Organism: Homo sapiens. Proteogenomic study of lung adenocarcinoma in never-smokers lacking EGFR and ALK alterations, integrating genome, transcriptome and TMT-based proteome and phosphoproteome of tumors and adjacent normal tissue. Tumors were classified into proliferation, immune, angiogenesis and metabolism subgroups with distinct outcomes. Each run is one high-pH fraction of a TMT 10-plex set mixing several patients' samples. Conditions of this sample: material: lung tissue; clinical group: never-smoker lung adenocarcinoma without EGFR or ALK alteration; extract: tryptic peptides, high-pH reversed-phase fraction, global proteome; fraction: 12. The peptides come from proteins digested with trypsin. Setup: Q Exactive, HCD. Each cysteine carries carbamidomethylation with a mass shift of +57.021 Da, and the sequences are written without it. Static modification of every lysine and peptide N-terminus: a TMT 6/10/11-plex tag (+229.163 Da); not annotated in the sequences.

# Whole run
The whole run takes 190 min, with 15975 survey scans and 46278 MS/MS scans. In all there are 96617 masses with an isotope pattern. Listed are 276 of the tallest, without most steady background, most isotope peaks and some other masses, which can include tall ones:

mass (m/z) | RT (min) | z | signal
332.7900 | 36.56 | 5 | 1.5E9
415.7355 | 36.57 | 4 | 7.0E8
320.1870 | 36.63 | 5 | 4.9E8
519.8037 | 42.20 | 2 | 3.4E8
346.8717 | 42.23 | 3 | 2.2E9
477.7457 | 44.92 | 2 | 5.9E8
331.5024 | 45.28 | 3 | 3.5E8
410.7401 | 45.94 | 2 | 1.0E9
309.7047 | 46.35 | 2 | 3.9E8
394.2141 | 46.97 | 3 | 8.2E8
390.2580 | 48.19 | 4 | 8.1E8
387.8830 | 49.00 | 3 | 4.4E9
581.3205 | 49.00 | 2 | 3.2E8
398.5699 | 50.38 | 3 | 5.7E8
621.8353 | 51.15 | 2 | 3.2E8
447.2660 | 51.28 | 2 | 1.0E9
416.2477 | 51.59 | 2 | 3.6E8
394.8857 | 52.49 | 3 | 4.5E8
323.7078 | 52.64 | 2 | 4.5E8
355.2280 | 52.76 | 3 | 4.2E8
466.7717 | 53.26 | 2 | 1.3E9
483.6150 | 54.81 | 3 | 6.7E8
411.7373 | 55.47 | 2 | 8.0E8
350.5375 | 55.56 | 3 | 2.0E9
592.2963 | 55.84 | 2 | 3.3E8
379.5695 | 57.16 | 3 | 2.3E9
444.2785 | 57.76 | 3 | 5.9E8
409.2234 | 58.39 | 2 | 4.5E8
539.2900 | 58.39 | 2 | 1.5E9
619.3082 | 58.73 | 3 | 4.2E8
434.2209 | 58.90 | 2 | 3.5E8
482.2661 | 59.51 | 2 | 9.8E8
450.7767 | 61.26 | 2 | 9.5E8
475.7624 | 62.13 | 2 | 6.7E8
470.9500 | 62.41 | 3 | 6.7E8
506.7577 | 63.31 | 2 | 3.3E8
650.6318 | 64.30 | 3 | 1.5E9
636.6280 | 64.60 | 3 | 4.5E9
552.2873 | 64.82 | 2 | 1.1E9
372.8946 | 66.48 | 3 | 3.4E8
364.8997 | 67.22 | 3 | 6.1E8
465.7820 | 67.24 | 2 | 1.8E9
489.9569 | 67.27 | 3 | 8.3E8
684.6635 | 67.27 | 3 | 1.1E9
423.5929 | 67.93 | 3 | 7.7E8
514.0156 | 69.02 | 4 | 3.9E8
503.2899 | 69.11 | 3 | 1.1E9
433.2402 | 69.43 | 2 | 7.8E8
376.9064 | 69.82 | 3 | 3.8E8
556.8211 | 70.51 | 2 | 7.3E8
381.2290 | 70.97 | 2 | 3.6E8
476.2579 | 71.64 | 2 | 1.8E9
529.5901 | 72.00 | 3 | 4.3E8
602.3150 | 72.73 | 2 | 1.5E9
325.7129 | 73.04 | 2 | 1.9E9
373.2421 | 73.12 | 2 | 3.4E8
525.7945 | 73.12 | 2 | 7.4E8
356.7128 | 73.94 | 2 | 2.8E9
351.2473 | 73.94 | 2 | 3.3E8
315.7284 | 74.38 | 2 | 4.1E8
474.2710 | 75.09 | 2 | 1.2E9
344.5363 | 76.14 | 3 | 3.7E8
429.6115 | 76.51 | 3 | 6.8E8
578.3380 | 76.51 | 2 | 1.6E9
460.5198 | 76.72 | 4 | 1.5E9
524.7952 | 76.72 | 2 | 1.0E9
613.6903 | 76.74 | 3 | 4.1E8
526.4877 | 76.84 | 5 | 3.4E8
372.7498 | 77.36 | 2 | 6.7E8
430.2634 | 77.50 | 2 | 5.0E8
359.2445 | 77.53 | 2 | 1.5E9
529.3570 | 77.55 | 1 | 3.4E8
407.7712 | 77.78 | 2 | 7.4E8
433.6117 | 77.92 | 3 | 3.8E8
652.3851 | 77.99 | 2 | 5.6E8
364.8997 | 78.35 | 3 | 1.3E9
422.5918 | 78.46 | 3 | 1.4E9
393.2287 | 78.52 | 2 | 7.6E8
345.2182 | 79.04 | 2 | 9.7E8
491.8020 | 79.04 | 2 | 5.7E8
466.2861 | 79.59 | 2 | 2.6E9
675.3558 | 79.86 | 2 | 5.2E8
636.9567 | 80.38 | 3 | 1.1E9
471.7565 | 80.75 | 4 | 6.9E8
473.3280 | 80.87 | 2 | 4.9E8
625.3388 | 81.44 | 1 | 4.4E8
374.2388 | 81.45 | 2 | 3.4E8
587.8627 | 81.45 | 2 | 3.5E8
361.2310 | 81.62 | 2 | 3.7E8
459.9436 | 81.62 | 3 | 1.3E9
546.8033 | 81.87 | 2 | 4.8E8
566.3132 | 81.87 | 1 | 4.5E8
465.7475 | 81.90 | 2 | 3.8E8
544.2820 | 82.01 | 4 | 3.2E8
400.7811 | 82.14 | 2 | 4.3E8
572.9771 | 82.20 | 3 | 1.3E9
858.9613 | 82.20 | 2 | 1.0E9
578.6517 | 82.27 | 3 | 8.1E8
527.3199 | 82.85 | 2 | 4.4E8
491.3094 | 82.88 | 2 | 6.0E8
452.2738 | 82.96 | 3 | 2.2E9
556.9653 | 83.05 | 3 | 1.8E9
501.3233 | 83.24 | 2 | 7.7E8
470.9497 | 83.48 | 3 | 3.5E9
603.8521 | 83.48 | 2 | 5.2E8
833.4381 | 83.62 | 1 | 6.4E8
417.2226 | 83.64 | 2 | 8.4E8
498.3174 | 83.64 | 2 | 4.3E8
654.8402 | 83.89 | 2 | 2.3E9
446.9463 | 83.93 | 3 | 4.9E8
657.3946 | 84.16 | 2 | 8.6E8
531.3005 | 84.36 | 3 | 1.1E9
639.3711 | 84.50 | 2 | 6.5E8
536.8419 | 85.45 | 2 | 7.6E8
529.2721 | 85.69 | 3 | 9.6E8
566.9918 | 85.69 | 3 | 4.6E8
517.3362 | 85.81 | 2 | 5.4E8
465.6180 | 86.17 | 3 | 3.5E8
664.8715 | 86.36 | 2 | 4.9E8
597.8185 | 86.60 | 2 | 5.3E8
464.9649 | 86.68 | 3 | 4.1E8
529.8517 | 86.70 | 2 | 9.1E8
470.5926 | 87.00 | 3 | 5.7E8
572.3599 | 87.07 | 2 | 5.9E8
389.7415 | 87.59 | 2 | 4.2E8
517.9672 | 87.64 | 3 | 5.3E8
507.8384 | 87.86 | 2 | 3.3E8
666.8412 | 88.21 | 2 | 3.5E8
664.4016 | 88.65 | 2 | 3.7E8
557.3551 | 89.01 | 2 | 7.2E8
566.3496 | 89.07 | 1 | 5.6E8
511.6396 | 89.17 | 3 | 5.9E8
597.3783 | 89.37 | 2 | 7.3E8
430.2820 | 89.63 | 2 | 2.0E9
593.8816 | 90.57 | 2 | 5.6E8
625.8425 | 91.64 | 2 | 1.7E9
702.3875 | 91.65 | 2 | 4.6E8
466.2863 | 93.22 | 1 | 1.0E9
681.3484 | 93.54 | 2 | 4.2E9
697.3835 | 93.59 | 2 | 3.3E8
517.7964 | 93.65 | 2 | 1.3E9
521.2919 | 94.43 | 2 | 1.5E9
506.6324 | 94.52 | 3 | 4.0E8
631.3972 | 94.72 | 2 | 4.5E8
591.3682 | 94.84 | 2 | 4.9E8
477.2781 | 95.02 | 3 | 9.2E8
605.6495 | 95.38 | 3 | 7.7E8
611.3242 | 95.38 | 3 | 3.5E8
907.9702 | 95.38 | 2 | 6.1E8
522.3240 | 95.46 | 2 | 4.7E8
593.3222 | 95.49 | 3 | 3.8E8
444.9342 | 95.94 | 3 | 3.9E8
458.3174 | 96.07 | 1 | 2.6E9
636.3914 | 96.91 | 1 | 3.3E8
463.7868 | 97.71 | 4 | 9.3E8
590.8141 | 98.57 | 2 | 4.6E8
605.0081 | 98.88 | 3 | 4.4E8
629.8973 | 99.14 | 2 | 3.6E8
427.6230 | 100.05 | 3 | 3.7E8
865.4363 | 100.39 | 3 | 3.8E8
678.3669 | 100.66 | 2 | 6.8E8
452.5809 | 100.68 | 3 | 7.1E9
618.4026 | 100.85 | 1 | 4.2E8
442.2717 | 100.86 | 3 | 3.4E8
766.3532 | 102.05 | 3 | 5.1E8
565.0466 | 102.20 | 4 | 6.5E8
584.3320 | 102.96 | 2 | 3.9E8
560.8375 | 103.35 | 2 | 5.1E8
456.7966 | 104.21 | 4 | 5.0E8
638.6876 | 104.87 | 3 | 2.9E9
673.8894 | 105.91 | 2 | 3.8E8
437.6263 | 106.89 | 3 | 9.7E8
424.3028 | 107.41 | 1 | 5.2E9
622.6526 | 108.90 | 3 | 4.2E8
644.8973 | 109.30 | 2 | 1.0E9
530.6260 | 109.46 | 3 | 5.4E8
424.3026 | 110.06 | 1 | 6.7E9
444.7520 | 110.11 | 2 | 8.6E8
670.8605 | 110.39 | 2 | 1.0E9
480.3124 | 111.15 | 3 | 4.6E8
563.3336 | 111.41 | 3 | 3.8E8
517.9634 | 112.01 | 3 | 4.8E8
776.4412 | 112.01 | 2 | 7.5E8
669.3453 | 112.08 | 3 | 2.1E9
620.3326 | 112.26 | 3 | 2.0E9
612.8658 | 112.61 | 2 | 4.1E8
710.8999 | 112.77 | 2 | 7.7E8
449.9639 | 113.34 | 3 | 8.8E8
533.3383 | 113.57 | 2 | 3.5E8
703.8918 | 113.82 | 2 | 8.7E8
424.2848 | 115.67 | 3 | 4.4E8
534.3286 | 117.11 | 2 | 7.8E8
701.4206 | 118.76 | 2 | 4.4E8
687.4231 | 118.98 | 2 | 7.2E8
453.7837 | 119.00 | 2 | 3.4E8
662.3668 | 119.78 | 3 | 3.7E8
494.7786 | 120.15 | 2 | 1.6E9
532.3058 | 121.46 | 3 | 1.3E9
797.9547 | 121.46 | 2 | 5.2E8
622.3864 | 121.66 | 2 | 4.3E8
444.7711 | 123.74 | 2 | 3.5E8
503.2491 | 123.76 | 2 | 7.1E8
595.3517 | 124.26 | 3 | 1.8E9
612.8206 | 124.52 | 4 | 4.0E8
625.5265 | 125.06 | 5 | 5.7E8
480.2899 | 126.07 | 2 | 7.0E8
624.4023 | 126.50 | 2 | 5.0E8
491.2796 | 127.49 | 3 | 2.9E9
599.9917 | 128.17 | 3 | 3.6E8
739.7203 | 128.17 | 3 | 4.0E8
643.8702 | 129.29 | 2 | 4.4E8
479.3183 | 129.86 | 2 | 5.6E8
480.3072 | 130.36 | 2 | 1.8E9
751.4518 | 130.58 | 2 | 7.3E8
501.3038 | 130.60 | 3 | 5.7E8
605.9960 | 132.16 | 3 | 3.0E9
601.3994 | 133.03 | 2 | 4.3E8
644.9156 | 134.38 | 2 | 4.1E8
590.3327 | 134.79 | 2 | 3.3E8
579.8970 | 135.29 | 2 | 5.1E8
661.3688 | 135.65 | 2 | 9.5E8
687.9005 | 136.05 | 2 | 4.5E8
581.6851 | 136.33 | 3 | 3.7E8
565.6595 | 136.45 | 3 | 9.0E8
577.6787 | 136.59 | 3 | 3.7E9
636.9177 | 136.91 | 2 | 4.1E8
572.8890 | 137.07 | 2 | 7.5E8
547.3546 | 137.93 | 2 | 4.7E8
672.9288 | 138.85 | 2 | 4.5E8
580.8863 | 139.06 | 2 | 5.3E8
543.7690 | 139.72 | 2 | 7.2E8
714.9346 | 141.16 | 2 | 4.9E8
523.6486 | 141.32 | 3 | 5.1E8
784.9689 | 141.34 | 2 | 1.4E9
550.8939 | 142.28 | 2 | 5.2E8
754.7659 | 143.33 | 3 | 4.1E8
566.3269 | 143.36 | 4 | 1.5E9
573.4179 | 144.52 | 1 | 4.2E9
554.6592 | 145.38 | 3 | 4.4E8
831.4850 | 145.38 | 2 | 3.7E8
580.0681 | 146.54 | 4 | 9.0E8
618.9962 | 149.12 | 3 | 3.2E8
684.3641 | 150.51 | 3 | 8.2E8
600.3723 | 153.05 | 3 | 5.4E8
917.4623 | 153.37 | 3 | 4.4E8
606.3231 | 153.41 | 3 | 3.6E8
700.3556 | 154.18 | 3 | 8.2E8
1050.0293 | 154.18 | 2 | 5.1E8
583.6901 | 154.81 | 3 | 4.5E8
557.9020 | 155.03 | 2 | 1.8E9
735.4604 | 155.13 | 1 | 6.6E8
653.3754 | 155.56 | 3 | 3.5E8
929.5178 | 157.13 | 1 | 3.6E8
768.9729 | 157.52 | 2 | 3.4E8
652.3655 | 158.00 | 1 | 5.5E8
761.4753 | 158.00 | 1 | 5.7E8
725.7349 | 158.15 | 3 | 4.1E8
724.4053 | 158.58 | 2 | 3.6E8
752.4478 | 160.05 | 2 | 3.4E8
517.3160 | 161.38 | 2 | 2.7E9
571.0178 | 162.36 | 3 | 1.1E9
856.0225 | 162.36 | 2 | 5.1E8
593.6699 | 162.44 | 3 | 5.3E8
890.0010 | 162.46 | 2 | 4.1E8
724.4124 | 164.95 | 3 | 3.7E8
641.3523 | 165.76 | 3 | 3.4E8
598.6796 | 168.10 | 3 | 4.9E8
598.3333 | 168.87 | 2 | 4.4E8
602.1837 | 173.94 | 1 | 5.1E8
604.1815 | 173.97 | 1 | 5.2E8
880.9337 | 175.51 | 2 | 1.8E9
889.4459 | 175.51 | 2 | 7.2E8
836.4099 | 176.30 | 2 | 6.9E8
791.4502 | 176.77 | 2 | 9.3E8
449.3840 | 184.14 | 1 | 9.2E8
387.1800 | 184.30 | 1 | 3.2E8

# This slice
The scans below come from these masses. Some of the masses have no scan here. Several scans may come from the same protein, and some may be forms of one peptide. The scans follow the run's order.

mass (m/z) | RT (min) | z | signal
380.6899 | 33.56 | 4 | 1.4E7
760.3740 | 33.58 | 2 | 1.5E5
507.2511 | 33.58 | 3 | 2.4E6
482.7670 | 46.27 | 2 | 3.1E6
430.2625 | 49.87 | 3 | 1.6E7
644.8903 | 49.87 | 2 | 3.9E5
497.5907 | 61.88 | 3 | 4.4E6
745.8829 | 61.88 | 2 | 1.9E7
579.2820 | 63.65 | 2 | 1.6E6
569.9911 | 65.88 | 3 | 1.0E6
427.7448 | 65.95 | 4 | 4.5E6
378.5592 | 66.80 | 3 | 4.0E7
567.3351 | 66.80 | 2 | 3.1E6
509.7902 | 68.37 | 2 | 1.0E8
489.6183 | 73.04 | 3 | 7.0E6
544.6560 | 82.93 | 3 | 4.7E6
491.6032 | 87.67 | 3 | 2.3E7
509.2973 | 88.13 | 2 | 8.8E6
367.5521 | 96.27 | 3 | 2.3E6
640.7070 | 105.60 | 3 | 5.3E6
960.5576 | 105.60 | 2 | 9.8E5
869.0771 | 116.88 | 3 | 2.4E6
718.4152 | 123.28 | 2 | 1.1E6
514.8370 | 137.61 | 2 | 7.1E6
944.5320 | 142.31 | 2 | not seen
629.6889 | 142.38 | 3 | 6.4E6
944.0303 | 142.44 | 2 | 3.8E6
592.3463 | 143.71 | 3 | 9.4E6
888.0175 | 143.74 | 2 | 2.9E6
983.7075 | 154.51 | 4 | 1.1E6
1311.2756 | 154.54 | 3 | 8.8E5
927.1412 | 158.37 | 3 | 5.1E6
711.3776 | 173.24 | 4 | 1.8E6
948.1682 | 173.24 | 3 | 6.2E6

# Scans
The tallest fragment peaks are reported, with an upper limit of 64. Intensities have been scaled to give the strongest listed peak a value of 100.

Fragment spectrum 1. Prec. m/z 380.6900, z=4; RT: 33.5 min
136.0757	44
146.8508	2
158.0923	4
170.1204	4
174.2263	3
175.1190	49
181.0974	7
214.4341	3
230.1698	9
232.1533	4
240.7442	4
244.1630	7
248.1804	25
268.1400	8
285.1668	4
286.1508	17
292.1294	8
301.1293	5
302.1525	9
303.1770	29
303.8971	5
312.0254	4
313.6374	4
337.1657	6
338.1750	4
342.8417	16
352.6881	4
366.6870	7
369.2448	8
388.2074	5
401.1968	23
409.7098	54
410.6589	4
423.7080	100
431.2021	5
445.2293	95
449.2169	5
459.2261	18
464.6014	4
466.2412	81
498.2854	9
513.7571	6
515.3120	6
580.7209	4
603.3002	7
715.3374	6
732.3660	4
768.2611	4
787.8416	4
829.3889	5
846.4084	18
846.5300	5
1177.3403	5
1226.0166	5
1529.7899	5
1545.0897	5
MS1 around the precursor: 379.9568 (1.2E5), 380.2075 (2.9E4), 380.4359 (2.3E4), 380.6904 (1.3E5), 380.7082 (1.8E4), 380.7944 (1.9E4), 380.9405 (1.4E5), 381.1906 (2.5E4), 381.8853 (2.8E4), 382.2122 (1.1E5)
Possible sequences:
- RECGNAHYQR [0.99]
Source protein: Peptidyl-prolyl cis-trans isomerase FKBP8 (FKBP8, Q14318)
Ion assignments:
175.1190  y1 +R
303.1770  y2 +Q
466.2412  y3 +Y
603.3002  y4 +H
302.1525  y4^2
515.3120  b2 +RE
338.1750  b3^2 +C
732.3660  b4 +G
366.6870  b4^2
846.4084  b5 +N
423.7080  b5^2
459.2261  b6^2 +A
449.2169  b9^3 +HYQ
158.0923  y1-NH3
285.1668  y2-H2O
286.1508  y2-NH3
498.2854  b2-NH3
715.3374  b4-NH3
829.3889  b5-NH3
292.1294  internal YQ
301.1293  internal HY
136.0757  imm. Y
230.1698  whole tag

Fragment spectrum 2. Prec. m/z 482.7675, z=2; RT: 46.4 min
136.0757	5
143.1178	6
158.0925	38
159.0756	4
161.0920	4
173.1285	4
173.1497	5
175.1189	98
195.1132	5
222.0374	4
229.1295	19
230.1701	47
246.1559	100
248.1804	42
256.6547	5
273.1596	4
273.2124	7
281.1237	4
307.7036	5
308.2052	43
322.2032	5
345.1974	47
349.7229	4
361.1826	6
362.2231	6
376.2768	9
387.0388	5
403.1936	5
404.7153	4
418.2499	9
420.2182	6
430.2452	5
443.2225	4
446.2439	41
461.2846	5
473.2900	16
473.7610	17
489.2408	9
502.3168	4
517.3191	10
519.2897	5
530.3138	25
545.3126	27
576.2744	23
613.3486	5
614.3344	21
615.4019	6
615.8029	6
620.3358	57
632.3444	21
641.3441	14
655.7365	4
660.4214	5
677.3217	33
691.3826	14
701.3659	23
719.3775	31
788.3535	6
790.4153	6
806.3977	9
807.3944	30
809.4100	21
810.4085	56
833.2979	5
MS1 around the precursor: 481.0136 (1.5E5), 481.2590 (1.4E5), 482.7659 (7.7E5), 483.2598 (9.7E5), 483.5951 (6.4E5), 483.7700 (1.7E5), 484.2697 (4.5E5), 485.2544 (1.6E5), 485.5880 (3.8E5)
Possible sequences:
- N[+0.9840]TVSSAR [0.99]
Source protein: Actin-related protein 2/3 complex subunit 5 (ARPC5, O15511)
Ion assignments:
175.1189  y1 +R
246.1559  y2 +A
420.2182  y4 +SS
519.2897  y5 +V
620.3358  y6 +T
345.1974  b1 +N[+0.9840]
446.2439  b2 +T
545.3126  b3 +V
632.3444  b4 +S
719.3775  b5 +S
790.4153  b6 +A
158.0925  y1-NH3
229.1295  y2-NH3
403.1936  y4-NH3
614.3344  b4-H2O
701.3659  b5-H2O
418.2499  a2
517.3191  a3
691.3826  a5
473.7610  prec-H2O^2
159.0756  internal SA
230.1701  whole tag

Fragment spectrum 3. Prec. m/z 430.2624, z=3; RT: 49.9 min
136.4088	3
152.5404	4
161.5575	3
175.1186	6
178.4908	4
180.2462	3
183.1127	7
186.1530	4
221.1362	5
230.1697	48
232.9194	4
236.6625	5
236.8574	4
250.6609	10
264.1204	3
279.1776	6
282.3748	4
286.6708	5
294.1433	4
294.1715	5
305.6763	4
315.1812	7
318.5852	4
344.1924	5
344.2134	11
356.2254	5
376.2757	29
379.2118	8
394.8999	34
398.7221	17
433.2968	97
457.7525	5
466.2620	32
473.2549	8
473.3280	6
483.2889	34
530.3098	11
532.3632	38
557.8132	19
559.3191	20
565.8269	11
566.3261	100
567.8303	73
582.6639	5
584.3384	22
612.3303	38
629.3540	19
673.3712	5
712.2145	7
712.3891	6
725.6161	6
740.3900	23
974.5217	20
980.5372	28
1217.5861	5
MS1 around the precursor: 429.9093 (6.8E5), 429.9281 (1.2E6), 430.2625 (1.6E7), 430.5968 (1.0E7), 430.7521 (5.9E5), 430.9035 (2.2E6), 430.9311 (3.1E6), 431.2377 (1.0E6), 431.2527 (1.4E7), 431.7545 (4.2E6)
Possible sequences:
- NREQVGK [0.98]
Source protein: Mucin-5B (MUC5B, Q9HC84)
Ion assignments:
376.2757  y1 +K
433.2968  y2 +G
532.3632  y3 +V
344.2134  b1 +N
250.6609  b2^2 +R
629.3540  b3 +E
315.1812  b3^2
379.2118  b4^2 +Q
483.2889  b2-NH3
612.3303  b3-NH3
740.3900  b4-NH3
230.1697  whole tag

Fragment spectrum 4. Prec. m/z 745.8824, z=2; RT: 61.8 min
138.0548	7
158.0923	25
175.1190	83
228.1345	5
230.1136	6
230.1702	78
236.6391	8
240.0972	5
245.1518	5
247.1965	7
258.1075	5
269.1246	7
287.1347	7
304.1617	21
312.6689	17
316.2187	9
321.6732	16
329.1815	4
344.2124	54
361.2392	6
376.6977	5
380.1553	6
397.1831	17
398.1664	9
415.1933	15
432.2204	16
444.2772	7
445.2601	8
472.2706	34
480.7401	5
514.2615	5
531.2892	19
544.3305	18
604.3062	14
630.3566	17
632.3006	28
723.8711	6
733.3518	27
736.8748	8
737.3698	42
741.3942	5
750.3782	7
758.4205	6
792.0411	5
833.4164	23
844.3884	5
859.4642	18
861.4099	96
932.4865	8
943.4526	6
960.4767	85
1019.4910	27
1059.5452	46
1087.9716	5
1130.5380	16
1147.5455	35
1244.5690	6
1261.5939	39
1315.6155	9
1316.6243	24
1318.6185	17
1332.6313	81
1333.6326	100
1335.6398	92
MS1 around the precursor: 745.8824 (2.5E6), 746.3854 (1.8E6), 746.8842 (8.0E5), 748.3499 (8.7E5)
Possible sequences:
- NQCTQVVQER [0.99]
Source protein: Desmoplakin (DSP, P15924)
Ion assignments:
175.1190  y1 +R
304.1617  y2 +E
432.2204  y3 +Q
531.2892  y4 +V
630.3566  y5 +V
758.4205  y6 +Q
859.4642  y7 +T
1019.4910  y8 +C
1147.5455  y9 +Q
344.2124  b1 +N
472.2706  b2 +Q
632.3006  b3 +C
733.3518  b4 +T
861.4099  b5 +Q
960.4767  b6 +V
1059.5452  b7 +V
158.0923  y1-NH3
287.1347  y2-NH3
415.1933  y3-NH3
514.2615  y4-NH3
741.3942  y6-NH3
1130.5380  y9-NH3
844.3884  b5-NH3
943.4526  b6-NH3
316.2187  a1
444.2772  a2
604.3062  a3
833.4164  a5
932.4865  a6
736.8748  prec-H2O^2
737.3698  prec-NH3^2
228.1345  internal QV
230.1136  internal TQ
240.0972  internal QE-H2O
258.1075  internal QE
329.1815  internal TQV
230.1702  whole tag

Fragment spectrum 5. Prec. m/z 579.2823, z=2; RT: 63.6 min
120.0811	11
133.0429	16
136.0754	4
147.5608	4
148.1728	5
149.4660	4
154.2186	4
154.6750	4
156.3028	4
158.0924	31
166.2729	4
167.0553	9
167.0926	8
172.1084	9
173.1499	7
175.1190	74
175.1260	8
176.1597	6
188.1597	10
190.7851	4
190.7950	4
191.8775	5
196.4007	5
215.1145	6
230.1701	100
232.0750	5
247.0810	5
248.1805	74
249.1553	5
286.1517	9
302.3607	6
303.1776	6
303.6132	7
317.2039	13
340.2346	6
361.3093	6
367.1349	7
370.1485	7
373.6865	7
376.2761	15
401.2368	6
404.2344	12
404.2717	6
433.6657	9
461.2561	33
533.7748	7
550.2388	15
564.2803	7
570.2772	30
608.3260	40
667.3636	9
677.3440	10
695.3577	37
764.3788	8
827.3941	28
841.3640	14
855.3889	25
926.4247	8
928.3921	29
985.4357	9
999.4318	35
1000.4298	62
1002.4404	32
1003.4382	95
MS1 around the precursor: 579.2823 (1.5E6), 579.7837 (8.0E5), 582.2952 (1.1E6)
Possible sequences:
- SSGFSCAGR [0.99]
Source protein: C-C chemokine receptor type 6 (CCR6, P51684)
Ion assignments:
175.1190  y1 +R
303.1776  y3 +AG
550.2388  y5 +SC
841.3640  y8 +SGF
317.2039  b1 +S
404.2344  b2 +S
461.2561  b3 +G
608.3260  b4 +F
695.3577  b5 +S
855.3889  b6 +C
926.4247  b7 +A
158.0924  y1-NH3
215.1145  y2-NH3
286.1517  y3-NH3
677.3440  b5-H2O
667.3636  a5
827.3941  a6
570.2772  prec-H2O^2
120.0811  imm. F
133.0429  imm. C(cam)
230.1701  whole tag

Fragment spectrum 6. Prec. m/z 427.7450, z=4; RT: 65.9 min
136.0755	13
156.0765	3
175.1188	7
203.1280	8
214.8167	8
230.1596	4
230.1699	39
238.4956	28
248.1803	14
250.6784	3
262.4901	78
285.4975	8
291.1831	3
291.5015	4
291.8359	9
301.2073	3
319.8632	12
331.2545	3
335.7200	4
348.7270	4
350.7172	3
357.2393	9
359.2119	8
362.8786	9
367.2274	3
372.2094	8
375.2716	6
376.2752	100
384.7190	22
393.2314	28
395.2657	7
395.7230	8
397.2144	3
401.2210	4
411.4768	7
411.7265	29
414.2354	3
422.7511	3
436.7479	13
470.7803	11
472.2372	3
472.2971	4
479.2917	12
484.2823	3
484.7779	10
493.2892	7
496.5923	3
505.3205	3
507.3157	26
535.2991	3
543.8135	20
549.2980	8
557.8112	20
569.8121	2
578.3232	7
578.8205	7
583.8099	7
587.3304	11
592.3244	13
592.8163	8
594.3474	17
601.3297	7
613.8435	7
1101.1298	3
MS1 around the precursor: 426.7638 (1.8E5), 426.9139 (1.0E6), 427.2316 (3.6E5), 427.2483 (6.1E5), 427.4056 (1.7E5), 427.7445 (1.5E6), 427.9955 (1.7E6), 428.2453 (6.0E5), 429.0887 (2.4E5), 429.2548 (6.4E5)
Possible sequences:
- RRQDSLESMK [0.99]
Source protein: Desmoplakin (DSP, P15924)
Ion assignments:
376.2752  y1 +K
507.3157  y2 +M
594.3474  y3 +S
335.7200  b3^2 +RRQ
393.2314  b4^2 +D
262.4901  b4^3
436.7479  b5^2 +S
291.5015  b5^3
493.2892  b6^2 +L
557.8112  b7^2 +E
372.2094  b7^3
601.3297  b8^2 +S
401.2210  b8^3
384.7190  b4-NH3^2
484.2823  b6-H2O^2
484.7779  b6-NH3^2
549.2980  b7-NH3^2
592.3244  b8-H2O^2
592.8163  b8-NH3^2
230.1699  whole tag

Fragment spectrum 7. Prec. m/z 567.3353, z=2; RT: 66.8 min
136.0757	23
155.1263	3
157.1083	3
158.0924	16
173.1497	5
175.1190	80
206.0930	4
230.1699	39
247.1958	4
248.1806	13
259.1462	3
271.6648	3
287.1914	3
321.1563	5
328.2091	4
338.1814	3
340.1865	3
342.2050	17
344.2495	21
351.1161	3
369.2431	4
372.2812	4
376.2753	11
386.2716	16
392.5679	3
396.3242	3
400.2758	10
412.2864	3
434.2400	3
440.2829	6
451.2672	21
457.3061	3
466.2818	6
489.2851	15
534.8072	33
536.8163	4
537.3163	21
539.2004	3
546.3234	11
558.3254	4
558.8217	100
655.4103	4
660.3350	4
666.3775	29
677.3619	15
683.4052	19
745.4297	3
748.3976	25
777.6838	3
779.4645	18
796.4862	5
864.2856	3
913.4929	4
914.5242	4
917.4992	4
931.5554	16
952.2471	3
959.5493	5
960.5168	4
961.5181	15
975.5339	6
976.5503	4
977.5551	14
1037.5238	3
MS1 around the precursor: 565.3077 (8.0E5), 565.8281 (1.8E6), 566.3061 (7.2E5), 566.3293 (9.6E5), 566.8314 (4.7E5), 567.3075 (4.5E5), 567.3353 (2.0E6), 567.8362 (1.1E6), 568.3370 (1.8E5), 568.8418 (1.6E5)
Possible sequences:
- RAPELYR [0.95]
Source protein: Guanine nucleotide-exchange factor SEC12 (PREB, Q9HCU5)
Ion assignments:
175.1190  y1 +R
338.1814  y2 +Y
451.2672  y3 +L
677.3619  y5 +PE
748.3976  y6 +A
386.2716  b1 +R
457.3061  b2 +A
683.4052  b4 +PE
342.2050  b4^2
796.4862  b5 +L
959.5493  b6 +Y
157.1083  y1-H2O
158.0924  y1-NH3
321.1563  y2-NH3
434.2400  y3-NH3
660.3350  y5-NH3
440.2829  b2-NH3
666.3775  b4-NH3
779.4645  b5-NH3
655.4103  a4
931.5554  a6
558.3254  prec-H2O^2
558.8217  prec-NH3^2
340.1865  internal PEL
136.0757  imm. Y
230.1699  whole tag

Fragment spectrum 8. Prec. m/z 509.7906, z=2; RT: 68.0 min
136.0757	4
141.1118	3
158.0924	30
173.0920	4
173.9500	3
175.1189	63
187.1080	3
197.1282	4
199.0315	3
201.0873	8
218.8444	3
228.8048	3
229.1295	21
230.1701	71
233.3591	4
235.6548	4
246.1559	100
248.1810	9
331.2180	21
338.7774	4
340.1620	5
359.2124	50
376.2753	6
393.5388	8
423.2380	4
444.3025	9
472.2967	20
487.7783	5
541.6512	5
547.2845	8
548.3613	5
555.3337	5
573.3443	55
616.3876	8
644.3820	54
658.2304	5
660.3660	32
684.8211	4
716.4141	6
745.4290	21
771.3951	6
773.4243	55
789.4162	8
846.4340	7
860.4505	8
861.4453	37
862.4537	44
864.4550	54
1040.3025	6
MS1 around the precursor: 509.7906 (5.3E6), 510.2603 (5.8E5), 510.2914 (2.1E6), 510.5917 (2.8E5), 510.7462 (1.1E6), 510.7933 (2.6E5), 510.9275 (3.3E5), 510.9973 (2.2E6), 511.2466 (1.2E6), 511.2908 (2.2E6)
Possible sequences:
- ELTAEAR [0.98]
Source protein: LIM and senescent cell antigen-like-containing domain protein 2 (LIMS2, Q7Z4I7)
Ion assignments:
175.1189  y1 +R
246.1559  y2 +A
547.2845  y5 +TAE
660.3660  y6 +L
359.2124  b1 +E
472.2967  b2 +L
573.3443  b3 +T
644.3820  b4 +A
773.4243  b5 +E
158.0924  y1-NH3
229.1295  y2-NH3
555.3337  b3-H2O
331.2180  a1
444.3025  a2
616.3876  a4
745.4290  a5
173.0920  internal TA
201.0873  internal AE
230.1701  whole tag

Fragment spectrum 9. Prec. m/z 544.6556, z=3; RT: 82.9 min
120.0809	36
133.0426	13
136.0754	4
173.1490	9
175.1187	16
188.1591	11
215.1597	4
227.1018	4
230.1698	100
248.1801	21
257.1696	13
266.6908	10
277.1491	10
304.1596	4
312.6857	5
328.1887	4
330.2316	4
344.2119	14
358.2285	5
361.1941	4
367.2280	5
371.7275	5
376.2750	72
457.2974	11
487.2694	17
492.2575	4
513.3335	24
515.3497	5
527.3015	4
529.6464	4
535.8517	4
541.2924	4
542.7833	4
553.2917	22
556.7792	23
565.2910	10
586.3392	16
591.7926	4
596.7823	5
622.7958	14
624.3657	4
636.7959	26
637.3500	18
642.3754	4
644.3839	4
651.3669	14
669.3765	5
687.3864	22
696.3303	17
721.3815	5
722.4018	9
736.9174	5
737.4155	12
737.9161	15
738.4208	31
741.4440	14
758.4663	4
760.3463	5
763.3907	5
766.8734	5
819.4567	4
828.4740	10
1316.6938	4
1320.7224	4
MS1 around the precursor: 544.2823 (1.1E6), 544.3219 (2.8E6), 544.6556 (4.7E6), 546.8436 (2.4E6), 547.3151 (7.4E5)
Possible sequences:
- NLETVSPERK at M+1 [0.99]
Source protein: Nuclear protein MDM1 (MDM1, Q8TC05)
Ion assignments:
376.2750  y1 +K
266.6908  y2^2 +R
758.4663  y4 +PE
644.3839  y9^2
344.2119  b1 +N
457.2974  b2 +L
586.3392  b3 +E
687.3864  b4 +T
515.3497  y2-NH3
741.4440  y4-NH3
828.4740  y5-NH3
669.3765  b4-H2O
230.1698  whole tag

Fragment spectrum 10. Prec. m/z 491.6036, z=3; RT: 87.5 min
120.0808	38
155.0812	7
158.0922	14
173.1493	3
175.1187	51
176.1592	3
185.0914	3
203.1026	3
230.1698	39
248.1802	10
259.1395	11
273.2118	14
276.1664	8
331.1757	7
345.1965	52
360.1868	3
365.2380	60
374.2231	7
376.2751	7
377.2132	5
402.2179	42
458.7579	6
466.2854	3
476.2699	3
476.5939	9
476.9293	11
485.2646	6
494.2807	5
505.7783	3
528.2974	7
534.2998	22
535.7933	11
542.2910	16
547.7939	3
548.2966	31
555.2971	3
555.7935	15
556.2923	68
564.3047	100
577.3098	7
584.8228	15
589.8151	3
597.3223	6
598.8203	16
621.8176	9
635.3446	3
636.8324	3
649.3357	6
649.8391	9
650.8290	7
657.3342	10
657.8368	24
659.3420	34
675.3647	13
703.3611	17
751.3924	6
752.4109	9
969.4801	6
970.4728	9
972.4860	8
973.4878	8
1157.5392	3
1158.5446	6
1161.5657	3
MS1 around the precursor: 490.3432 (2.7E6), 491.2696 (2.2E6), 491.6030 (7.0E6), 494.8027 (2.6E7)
Possible sequences: unknown

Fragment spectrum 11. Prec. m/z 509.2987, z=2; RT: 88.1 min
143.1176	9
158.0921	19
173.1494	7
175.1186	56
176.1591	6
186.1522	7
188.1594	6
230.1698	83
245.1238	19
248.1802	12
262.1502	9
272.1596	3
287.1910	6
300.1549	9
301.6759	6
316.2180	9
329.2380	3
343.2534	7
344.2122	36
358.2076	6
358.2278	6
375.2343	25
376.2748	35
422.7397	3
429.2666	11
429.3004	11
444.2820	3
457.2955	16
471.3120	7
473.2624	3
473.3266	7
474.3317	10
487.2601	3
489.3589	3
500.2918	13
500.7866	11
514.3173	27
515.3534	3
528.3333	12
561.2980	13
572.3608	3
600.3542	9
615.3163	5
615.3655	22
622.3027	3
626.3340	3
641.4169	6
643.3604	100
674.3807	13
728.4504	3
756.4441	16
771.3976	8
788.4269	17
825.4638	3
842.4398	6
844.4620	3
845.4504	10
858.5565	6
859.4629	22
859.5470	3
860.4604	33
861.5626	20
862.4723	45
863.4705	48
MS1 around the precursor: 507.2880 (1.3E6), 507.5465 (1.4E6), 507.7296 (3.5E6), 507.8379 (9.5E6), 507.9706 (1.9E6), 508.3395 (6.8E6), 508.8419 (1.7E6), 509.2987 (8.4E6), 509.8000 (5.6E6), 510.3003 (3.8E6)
Possible sequences:
- NLGELSR [0.99]
Source protein: Myelin basic protein (MBP, P02686)
Ion assignments:
175.1186  y1 +R
262.1502  y2 +S
375.2343  y3 +L
561.2980  y5 +GE
674.3807  y6 +L
344.2122  b1 +N
457.2955  b2 +L
514.3173  b3 +G
643.3604  b4 +E
756.4441  b5 +L
158.0921  y1-NH3
245.1238  y2-NH3
358.2076  y3-NH3
626.3340  b4-NH3
825.4638  b6-H2O
316.2180  a1
429.3004  a2
615.3655  a4
728.4504  a5
500.2918  prec-H2O^2
500.7866  prec-NH3^2
300.1549  internal LGE
230.1698  whole tag

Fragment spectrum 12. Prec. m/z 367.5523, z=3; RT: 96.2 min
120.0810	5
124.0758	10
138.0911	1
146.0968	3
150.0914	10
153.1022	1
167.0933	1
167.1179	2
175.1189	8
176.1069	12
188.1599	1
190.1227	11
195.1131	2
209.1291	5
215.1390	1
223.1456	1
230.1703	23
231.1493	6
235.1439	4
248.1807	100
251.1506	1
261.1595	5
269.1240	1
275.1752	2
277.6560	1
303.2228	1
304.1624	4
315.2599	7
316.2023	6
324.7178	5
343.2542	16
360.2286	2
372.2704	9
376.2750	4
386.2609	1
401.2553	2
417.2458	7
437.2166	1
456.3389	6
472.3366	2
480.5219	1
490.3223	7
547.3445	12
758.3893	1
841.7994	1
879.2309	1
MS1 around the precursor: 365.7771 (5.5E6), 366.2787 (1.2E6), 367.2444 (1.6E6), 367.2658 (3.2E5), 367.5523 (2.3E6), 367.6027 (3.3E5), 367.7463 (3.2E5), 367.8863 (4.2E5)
Possible sequences:
- LFGHLER [0.99]
Source protein: Interferon regulatory factor 8 (IRF8, Q02556)
Ion assignments:
175.1189  y1 +R
304.1624  y2 +E
417.2458  y3 +L
209.1291  y3^2
277.6560  y4^2 +H
758.3893  y6 +FG
343.2542  b1 +L
490.3223  b2 +F
547.3445  b3 +G
315.2599  a1
437.2166  internal GHLE
120.0810  imm. F
230.1703  whole tag

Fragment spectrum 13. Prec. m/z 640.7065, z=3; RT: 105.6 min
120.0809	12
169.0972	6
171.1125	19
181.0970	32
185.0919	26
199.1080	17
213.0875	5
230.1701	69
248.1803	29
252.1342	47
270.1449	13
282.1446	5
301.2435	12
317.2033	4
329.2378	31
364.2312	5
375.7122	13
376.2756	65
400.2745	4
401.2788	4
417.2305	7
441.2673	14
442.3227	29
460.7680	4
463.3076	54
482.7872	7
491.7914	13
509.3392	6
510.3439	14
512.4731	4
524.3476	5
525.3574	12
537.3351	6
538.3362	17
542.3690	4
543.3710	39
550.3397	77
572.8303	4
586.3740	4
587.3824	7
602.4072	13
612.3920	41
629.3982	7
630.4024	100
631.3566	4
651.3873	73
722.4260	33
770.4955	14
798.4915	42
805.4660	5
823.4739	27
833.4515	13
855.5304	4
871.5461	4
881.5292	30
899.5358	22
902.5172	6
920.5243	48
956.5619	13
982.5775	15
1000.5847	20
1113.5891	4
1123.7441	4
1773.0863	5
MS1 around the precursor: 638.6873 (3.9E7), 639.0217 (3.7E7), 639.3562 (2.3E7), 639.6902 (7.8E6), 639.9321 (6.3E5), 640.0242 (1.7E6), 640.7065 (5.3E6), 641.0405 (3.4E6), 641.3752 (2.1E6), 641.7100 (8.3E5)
Possible sequences:
- VLTSPATTPTATSSK [0.99]
Source protein: Mucin-5B (MUC5B, Q9HC84)
Ion assignments:
376.2756  y1 +K
463.3076  y2 +S
550.3397  y3 +S
651.3873  y4 +T
722.4260  y5 +A
823.4739  y6 +T
920.5243  y7 +P
460.7680  y7^2
329.2378  b1 +V
442.3227  b2 +L
543.3710  b3 +T
630.4024  b4 +S
798.4915  b6 +PA
899.5358  b7 +T
1000.5847  b8 +T
805.4660  y6-H2O
902.5172  y7-H2O
525.3574  b3-H2O
612.3920  b4-H2O
881.5292  b7-H2O
982.5775  b8-H2O
301.2435  a1
602.4072  a4
770.4955  a6
871.5461  a7
169.0972  internal PA
171.1125  internal TP-CO
181.0970  internal TP-H2O
185.0919  internal SP
199.1080  internal TP
252.1342  internal PAT-H2O
270.1449  internal PAT
230.1701  whole tag

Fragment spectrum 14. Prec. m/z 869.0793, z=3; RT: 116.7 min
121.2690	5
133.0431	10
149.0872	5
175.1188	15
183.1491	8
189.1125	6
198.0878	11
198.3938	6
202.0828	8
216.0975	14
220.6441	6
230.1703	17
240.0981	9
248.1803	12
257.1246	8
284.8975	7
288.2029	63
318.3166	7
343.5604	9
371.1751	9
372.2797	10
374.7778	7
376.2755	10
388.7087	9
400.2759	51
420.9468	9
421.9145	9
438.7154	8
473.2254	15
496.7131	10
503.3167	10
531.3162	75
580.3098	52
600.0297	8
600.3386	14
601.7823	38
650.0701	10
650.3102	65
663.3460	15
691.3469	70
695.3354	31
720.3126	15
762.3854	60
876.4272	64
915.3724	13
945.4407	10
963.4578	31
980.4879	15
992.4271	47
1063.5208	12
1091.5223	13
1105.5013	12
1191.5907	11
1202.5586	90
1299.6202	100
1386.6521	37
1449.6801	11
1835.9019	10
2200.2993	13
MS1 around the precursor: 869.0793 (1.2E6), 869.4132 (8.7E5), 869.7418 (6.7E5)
Possible sequences:
- GLMCANSQQSPPLCHDYELR [0.99]
Source protein: Mucin-5B (MUC5B, Q9HC84)
Ion assignments:
175.1188  y1 +R
288.2029  y2 +L
580.3098  y4 +YE
695.3354  y5 +D
992.4271  y7 +CH
496.7131  y7^2
1105.5013  y8 +L
1202.5586  y9 +P
601.7823  y9^2
1299.6202  y10 +P
650.3102  y10^2
1386.6521  y11 +S
400.2759  b2 +GL
531.3162  b3 +M
691.3469  b4 +C
762.3854  b5 +A
876.4272  b6 +N
963.4578  b7 +S
1091.5223  b8 +Q
945.4407  b7-H2O
372.2797  a2
503.3167  a3
1063.5208  a8
198.0878  internal SQ-H2O
202.0828  internal NS
216.0975  internal SQ
257.1246  internal QQ
371.1751  internal PLC
720.3126  internal PPLCHD
133.0431  imm. C(cam)
230.1703  whole tag

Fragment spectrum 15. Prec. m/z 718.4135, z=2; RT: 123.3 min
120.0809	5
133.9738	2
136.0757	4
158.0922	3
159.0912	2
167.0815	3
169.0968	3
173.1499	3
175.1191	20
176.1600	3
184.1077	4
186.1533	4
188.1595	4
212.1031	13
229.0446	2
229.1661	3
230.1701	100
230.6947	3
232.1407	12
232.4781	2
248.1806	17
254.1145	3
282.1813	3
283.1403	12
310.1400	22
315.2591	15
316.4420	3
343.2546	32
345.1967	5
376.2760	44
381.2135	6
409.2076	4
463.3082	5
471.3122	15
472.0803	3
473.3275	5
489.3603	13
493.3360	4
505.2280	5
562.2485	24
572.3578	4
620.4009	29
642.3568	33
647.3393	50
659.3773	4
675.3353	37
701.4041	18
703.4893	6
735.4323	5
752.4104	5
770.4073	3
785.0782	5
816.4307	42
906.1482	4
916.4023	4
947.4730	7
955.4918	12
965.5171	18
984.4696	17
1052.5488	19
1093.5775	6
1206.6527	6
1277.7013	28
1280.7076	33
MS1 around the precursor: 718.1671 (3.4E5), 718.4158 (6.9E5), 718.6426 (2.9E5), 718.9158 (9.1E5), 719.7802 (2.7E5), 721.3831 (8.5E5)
Possible sequences:
- LQTEDMLK [0.99]
Source protein: Desmoplakin (DSP, P15924)
Ion assignments:
376.2760  y1 +K
489.3603  y2 +L
620.4009  y3 +M
735.4323  y4 +D
965.5171  y6 +TE
1093.5775  y7 +Q
343.2546  b1 +L
471.3122  b2 +Q
572.3578  b3 +T
701.4041  b4 +E
816.4307  b5 +D
947.4730  b6 +M
315.2591  a1
230.1701  whole tag

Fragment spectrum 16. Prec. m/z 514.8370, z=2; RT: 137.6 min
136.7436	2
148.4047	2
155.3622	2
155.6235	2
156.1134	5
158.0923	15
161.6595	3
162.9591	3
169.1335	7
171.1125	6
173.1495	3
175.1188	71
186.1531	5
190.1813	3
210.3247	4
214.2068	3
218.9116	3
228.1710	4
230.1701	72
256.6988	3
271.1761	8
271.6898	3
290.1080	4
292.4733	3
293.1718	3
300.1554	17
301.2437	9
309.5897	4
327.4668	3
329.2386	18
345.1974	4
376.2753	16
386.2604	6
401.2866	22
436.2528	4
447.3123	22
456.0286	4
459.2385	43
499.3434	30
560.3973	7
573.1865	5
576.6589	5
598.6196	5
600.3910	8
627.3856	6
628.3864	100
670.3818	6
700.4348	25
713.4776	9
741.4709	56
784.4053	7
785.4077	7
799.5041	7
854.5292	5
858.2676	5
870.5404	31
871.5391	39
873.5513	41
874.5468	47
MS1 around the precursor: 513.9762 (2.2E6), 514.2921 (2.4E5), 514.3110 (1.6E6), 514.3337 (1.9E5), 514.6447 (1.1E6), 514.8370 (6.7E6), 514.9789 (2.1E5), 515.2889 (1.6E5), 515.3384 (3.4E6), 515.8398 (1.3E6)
Possible sequences:
- VGLELLR [0.90]
Source protein: Stabilin-1 (STAB1, Q9NY15)
Ion assignments:
175.1188  y1 +R
401.2866  y3 +LL
700.4348  y6 +GLE
329.2386  b1 +V
386.2604  b2 +G
499.3434  b3 +L
628.3864  b4 +E
741.4709  b5 +L
158.0923  y1-NH3
271.1761  y2-NH3
301.2437  a1
600.3910  a4
713.4776  a5
171.1125  internal GL
300.1554  internal GLE
230.1701  whole tag

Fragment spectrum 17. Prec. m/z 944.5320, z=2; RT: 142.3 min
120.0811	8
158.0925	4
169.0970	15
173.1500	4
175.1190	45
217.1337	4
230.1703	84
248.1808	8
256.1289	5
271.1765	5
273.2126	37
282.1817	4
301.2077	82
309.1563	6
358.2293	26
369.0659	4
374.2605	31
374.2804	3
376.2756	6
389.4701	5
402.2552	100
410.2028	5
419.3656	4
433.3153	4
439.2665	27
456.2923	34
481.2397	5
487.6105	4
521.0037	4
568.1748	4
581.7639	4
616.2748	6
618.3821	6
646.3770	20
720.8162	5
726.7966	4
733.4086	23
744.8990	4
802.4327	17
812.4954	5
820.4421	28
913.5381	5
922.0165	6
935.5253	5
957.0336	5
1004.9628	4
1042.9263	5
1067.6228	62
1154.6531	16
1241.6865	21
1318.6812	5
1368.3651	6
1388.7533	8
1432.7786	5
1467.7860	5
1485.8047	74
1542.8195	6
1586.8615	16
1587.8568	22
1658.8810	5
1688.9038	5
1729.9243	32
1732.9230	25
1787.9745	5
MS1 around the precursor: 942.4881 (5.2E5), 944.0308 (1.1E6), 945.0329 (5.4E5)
Possible sequences:
- ATPFSSPGTATALPALR at M+1 [0.99]
Source protein: Mucin-5B (MUC5B, Q9HC84)
Ion assignments:
175.1190  y1 +R
456.2923  y4 +PAL
812.4954  y8
1067.6228  y11 +PGT
1154.6531  y12 +S
1241.6865  y13 +S
1388.7533  y14 +F
1485.8047  y15 +P
1586.8615  y16 +T
301.2077  b1 +A
402.2552  b2 +T
646.3770  b4 +PF
733.4086  b5 +S
820.4421  b6 +S
1318.6812  b12
158.0925  y1-NH3
271.1765  y2-NH3
439.2665  y4-NH3
1467.7860  y15-H2O
802.4327  b6-H2O
273.2126  a1
374.2605  a2
618.3821  a4
935.5253  prec-NH3^2
169.0970  internal PA
256.1289  internal PGT
282.1817  internal ALP
120.0811  imm. F
230.1703  whole tag
1587.8568  y16 isotope

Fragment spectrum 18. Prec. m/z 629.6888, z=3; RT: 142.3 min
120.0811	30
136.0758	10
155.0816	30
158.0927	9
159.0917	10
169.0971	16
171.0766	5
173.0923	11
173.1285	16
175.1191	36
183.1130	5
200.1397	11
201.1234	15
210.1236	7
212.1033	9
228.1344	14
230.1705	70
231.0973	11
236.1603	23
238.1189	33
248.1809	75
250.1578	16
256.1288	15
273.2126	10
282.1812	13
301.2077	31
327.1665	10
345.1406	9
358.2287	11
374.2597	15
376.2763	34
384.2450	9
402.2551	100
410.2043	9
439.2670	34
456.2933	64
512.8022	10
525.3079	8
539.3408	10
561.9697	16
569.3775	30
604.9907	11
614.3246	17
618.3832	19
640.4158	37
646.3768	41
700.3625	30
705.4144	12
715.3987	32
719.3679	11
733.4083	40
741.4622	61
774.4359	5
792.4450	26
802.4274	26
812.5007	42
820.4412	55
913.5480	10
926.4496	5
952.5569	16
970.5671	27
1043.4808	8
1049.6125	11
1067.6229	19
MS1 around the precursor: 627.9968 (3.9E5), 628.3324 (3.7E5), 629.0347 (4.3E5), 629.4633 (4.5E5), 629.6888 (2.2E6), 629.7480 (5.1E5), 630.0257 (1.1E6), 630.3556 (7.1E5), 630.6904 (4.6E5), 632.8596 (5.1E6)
Possible sequences:
- ATPFSSPGTATALPALR [0.99]
Source protein: Mucin-5B (MUC5B, Q9HC84)
Ion assignments:
175.1191  y1 +R
456.2933  y4 +PAL
569.3775  y5 +L
640.4158  y6 +A
741.4622  y7 +T
812.5007  y8 +A
913.5480  y9 +T
970.5671  y10 +G
1067.6229  y11 +P
301.2077  b1 +A
402.2551  b2 +T
646.3768  b4 +PF
733.4083  b5 +S
820.4412  b6 +S
158.0927  y1-NH3
439.2670  y4-NH3
952.5569  y10-H2O
1049.6125  y11-H2O
525.3079  y11-H2O^2
384.2450  b2-H2O
715.3987  b5-H2O
802.4274  b6-H2O
273.2126  a1
374.2597  a2
618.3832  a4
705.4144  a5
792.4450  a6
155.0816  internal PG
169.0971  internal PA
173.0923  internal TA
238.1189  internal PGT-H2O
256.1288  internal PGT
282.1812  internal ALP
327.1665  internal PGTA
120.0811  imm. F
230.1705  whole tag

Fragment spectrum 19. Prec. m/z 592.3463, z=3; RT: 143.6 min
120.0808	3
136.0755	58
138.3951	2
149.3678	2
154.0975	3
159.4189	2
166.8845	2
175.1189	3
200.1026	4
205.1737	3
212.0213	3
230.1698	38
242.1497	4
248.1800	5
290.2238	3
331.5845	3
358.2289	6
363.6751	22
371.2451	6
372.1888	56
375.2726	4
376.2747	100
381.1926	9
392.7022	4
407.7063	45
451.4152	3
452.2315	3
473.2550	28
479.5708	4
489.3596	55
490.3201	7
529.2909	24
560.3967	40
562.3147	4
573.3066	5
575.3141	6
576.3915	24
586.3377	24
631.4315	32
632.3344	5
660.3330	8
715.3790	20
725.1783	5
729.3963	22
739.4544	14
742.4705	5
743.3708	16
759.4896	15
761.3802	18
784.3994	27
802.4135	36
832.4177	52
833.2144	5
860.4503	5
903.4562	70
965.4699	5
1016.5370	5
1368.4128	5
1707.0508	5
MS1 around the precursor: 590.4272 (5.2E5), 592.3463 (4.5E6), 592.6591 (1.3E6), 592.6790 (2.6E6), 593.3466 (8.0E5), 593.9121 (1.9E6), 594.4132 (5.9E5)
Possible sequences:
- QGNMTAALQAALK [0.99]
Source protein: Actin-related protein 2/3 complex subunit 5 (ARPC5, O15511)
Ion assignments:
376.2747  y1 +K
489.3596  y2 +L
560.3967  y3 +A
631.4315  y4 +A
759.4896  y5 +Q
358.2289  b1 +Q
529.2909  b3 +GN
660.3330  b4 +M
761.3802  b5 +T
832.4177  b6 +A
903.4562  b7 +A
1016.5370  b8 +L
742.4705  y5-NH3
743.3708  b5-H2O
632.3344  a4
586.3377  prec-H2O^3
200.1026  internal QA
242.1497  internal LQ
230.1698  whole tag

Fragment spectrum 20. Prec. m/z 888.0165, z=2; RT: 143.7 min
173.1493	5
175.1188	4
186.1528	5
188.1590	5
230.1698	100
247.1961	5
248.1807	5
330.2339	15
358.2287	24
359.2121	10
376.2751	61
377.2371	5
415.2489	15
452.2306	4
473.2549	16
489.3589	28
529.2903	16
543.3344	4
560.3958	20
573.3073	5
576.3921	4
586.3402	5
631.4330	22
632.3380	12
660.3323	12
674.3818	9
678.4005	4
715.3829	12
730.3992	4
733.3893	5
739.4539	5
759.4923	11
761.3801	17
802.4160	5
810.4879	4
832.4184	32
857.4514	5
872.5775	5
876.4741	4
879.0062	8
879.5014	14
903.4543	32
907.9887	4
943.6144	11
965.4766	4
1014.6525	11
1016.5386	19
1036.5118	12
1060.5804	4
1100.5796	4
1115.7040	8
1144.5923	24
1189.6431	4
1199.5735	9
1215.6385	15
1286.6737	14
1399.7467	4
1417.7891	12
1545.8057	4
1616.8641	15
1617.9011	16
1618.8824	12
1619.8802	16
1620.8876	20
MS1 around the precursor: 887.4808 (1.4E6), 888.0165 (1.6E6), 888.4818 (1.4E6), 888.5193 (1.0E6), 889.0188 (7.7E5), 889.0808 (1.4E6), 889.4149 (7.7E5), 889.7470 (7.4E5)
The same neutral mass as scan 19, at another charge and at about the same time. The peaks in common include that scan's b6, b7, b8, y1, y2, y3, y4 and y5.
Possible sequences:
- QGNMTAALQAALK [0.99]
Source protein: Actin-related protein 2/3 complex subunit 5 (ARPC5, O15511)
Ion assignments:
376.2751  y1 +K
489.3589  y2 +L
560.3958  y3 +A
631.4330  y4 +A
759.4923  y5 +Q
872.5775  y6 +L
943.6144  y7 +A
1014.6525  y8 +A
1115.7040  y9 +T
1417.7891  y12 +GNM
358.2287  b1 +Q
415.2489  b2 +G
529.2903  b3 +N
660.3323  b4 +M
761.3801  b5 +T
832.4184  b6 +A
903.4543  b7 +A
1016.5386  b8 +L
1144.5923  b9 +Q
1215.6385  b10 +A
1286.6737  b11 +A
1399.7467  b12 +L
330.2339  a1
632.3380  a4
733.3893  a5
879.0062  prec-H2O^2
879.5014  prec-NH3^2
230.1698  whole tag

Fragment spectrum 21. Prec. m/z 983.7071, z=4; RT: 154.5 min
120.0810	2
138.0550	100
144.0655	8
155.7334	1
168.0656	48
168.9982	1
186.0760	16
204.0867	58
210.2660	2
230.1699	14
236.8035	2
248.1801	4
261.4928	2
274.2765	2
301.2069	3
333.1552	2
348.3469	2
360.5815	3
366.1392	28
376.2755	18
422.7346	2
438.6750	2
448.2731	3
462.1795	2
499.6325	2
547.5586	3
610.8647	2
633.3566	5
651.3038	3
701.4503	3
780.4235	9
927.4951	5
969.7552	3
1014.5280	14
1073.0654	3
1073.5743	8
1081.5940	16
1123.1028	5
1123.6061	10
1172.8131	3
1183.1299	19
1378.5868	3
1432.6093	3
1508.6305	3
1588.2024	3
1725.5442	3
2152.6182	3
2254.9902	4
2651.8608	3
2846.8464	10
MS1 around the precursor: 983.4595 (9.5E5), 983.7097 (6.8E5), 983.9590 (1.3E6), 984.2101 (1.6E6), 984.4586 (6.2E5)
Possible sequences:
- AFGQFFSPGEVIYNK plus an N-glycan near 1769 Da; its composition is open, taking the precursor as the M+1 isotope peak [0.90]
Source protein: Mucin-5B (MUC5B, Q9HC84)
Ion assignments:
376.2755  y1 +K
301.2069  b1 +A
448.2731  b2 +F
633.3566  b4 +GQ
780.4235  b5 +F
927.4951  b6 +F
1014.5280  b7 +S
138.0550  oxonium HexNAc fragment
144.0655  oxonium HexNAc fragment
168.0656  oxonium HexNAc-2H2O
186.0760  oxonium HexNAc-H2O
204.0867  oxonium HexNAc
366.1392  oxonium HexHexNAc
1081.5940  Y0^2
1183.1299  Y1^2
333.1552  internal FGQ
120.0810  imm. F
230.1699  whole tag

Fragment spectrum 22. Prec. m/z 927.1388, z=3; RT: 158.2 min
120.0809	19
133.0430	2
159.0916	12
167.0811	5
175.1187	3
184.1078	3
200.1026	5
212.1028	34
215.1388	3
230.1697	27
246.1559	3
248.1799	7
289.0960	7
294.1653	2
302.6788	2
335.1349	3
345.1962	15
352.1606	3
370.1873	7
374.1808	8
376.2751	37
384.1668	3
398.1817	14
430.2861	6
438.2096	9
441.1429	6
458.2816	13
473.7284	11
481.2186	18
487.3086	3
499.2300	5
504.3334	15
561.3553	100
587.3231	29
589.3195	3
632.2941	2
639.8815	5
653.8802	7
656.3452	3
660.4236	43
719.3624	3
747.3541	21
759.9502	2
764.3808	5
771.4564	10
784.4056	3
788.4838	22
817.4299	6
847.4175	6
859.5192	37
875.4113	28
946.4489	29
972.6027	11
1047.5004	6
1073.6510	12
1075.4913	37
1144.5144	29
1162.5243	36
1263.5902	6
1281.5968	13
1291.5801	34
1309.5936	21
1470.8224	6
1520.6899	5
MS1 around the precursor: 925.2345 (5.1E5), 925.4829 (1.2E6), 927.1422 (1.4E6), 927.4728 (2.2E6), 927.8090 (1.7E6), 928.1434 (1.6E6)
Possible sequences:
- DIECQAESFPNWTLAQVGQK [0.99]
Source protein: Mucin-5B (MUC5B, Q9HC84)
Ion assignments:
376.2751  y1 +K
504.3334  y2 +Q
561.3553  y3 +G
660.4236  y4 +V
788.4838  y5 +Q
859.5192  y6 +A
972.6027  y7 +L
1073.6510  y8 +T
1470.8224  y11 +PNW
345.1962  b1 +D
458.2816  b2 +I
587.3231  b3 +E
747.3541  b4 +C
875.4113  b5 +Q
946.4489  b6 +A
1075.4913  b7 +E
1162.5243  b8 +S
1309.5936  b9 +F
1520.6899  b11 +PN
487.3086  y2-NH3
771.4564  y5-NH3
1144.5144  b8-H2O
1291.5801  b9-H2O
430.2861  a2
719.3624  a4
847.4175  a5
1047.5004  a7
1281.5968  a9
184.1078  internal PN-CO
200.1026  internal QA
212.1028  internal PN
215.1388  internal TL
289.0960  internal CQ
398.1817  internal PNW
499.2300  internal PNWT
120.0809  imm. F
133.0430  imm. C(cam)
159.0916  imm. W
230.1697  whole tag

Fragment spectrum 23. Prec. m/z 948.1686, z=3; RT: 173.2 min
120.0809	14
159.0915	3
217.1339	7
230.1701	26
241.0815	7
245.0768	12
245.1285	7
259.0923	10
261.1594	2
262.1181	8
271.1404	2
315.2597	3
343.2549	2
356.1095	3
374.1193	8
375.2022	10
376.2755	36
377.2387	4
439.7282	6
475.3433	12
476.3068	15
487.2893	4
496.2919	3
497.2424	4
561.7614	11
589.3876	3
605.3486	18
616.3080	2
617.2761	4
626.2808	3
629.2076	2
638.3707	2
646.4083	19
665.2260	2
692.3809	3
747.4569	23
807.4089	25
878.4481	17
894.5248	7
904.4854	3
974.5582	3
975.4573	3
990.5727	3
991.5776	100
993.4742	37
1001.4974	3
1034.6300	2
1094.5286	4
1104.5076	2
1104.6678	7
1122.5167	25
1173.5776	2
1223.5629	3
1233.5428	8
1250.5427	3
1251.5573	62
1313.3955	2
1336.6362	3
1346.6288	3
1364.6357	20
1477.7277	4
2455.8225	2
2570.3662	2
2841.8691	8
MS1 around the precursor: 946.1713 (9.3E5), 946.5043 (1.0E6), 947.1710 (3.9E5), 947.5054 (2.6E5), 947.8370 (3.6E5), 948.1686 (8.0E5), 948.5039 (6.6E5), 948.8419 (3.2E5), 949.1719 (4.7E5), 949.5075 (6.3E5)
Possible sequences:
- FVESDADEELLFNIPFTGNVK [0.99]
Source protein: PITH domain-containing protein 1 (PITHD1, Q9GZP4)
Ion assignments:
376.2755  y1 +K
475.3433  y2 +V
589.3876  y3 +N
646.4083  y4 +G
747.4569  y5 +T
894.5248  y6 +F
991.5776  y7 +P
496.2919  y7^2
1104.6678  y8 +I
377.2387  b1 +F
476.3068  b2 +V
605.3486  b3 +E
692.3809  b4 +S
807.4089  b5 +D
878.4481  b6 +A
993.4742  b7 +D
1122.5167  b8 +E
1251.5573  b9 +E
1364.6357  b10 +L
1477.7277  b11 +L
974.5582  y7-NH3
487.2893  y7-H2O^2
975.4573  b7-H2O
1104.5076  b8-H2O
1233.5428  b9-H2O
1346.6288  b10-H2O
1223.5629  a9
217.1339  internal PF-CO
241.0815  internal EE-H2O
245.0768  internal DE
245.1285  internal PF
259.0923  internal EE
261.1594  internal LF
262.1181  internal FN
271.1404  internal GNV
356.1095  internal DEE-H2O
374.1193  internal DEE
375.2022  internal LFN
616.3080  internal PFTGNV
120.0809  imm. F
230.1701  whole tag

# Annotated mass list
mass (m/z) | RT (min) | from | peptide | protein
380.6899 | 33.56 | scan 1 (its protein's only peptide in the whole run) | RECGNAHYQR | FKBP8 (rests on one peptide)
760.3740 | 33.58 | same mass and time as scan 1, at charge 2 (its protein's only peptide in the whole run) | RECGNAHYQR | FKBP8 (rests on one peptide)
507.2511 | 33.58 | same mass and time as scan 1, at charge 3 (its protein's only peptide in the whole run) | RECGNAHYQR | FKBP8 (rests on one peptide)
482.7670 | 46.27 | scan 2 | N[+0.9840]TVSSAR | ARPC5
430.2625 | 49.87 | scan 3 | NREQVGK | MUC5B
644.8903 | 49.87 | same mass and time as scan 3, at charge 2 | NREQVGK | MUC5B
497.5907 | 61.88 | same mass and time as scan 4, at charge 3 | NQCTQVVQER | DSP
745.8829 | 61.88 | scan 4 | NQCTQVVQER | DSP
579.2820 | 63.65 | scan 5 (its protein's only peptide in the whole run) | SSGFSCAGR | CCR6 (rests on one peptide)
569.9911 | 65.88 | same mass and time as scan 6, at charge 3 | RRQDSLESMK | DSP
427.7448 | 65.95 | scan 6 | RRQDSLESMK | DSP
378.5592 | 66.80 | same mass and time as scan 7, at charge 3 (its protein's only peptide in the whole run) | RAPELYR | PREB (rests on one peptide)
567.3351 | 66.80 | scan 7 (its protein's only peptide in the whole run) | RAPELYR | PREB (rests on one peptide)
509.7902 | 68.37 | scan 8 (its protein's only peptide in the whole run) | ELTAEAR | LIMS2 (rests on one peptide)
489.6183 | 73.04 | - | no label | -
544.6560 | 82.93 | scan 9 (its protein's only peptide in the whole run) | NLETVSPERK at M+1 | MDM1 (rests on one peptide)
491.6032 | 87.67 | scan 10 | no label | -
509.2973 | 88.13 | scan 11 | NLGELSR | MBP
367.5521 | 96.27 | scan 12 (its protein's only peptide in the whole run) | LFGHLER | IRF8 (rests on one peptide)
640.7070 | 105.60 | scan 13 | VLTSPATTPTATSSK | MUC5B
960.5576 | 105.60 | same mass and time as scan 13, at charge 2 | VLTSPATTPTATSSK | MUC5B
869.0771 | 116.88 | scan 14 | GLMCANSQQSPPLCHDYELR | MUC5B
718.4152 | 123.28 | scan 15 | LQTEDMLK | DSP
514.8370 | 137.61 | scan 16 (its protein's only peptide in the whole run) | VGLELLR | STAB1 (rests on one peptide)
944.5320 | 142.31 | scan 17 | ATPFSSPGTATALPALR at M+1 | MUC5B
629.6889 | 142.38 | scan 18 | ATPFSSPGTATALPALR | MUC5B
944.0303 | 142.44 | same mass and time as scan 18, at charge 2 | ATPFSSPGTATALPALR | MUC5B
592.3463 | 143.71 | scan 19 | QGNMTAALQAALK | ARPC5
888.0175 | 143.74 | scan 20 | QGNMTAALQAALK | ARPC5
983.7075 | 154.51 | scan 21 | AFGQFFSPGEVIYNK with an N-glycan of about 1769 Da, composition not settled, taking the precursor as the M+1 isotope peak | MUC5B
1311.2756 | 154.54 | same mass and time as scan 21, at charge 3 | AFGQFFSPGEVIYNK, glycosylated (about 1769 Da of glycan, composition uncertain), taking the precursor as the M+1 isotope peak | MUC5B
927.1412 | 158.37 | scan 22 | DIECQAESFPNWTLAQVGQK | MUC5B
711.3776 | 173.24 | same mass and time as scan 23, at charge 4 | FVESDADEELLFNIPFTGNVK | PITHD1
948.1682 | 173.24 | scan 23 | FVESDADEELLFNIPFTGNVK | PITHD1

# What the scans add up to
- Scans 2, 19 and 20: 2 peptides of Actin-related protein 2/3 complex subunit 5 (ARPC5, O15511). These scans cover residues 4-10 and 48-60 of its 151 residues.
- Scans 3, 13, 14, 17, 18, 21 and 22: 6 peptides of Mucin-5B (MUC5B, Q9HC84). These scans cover residues 1404-1423, 1546-1565, 2389-2395, 2510-2526, 4281-4295 and 4947-4961 of its 5762 residues.
- Scans 4, 6 and 15: 3 peptides of Desmoplakin (DSP, P15924). These scans cover residues 778-785, 907-916 and 1803-1812 of its 2871 residues.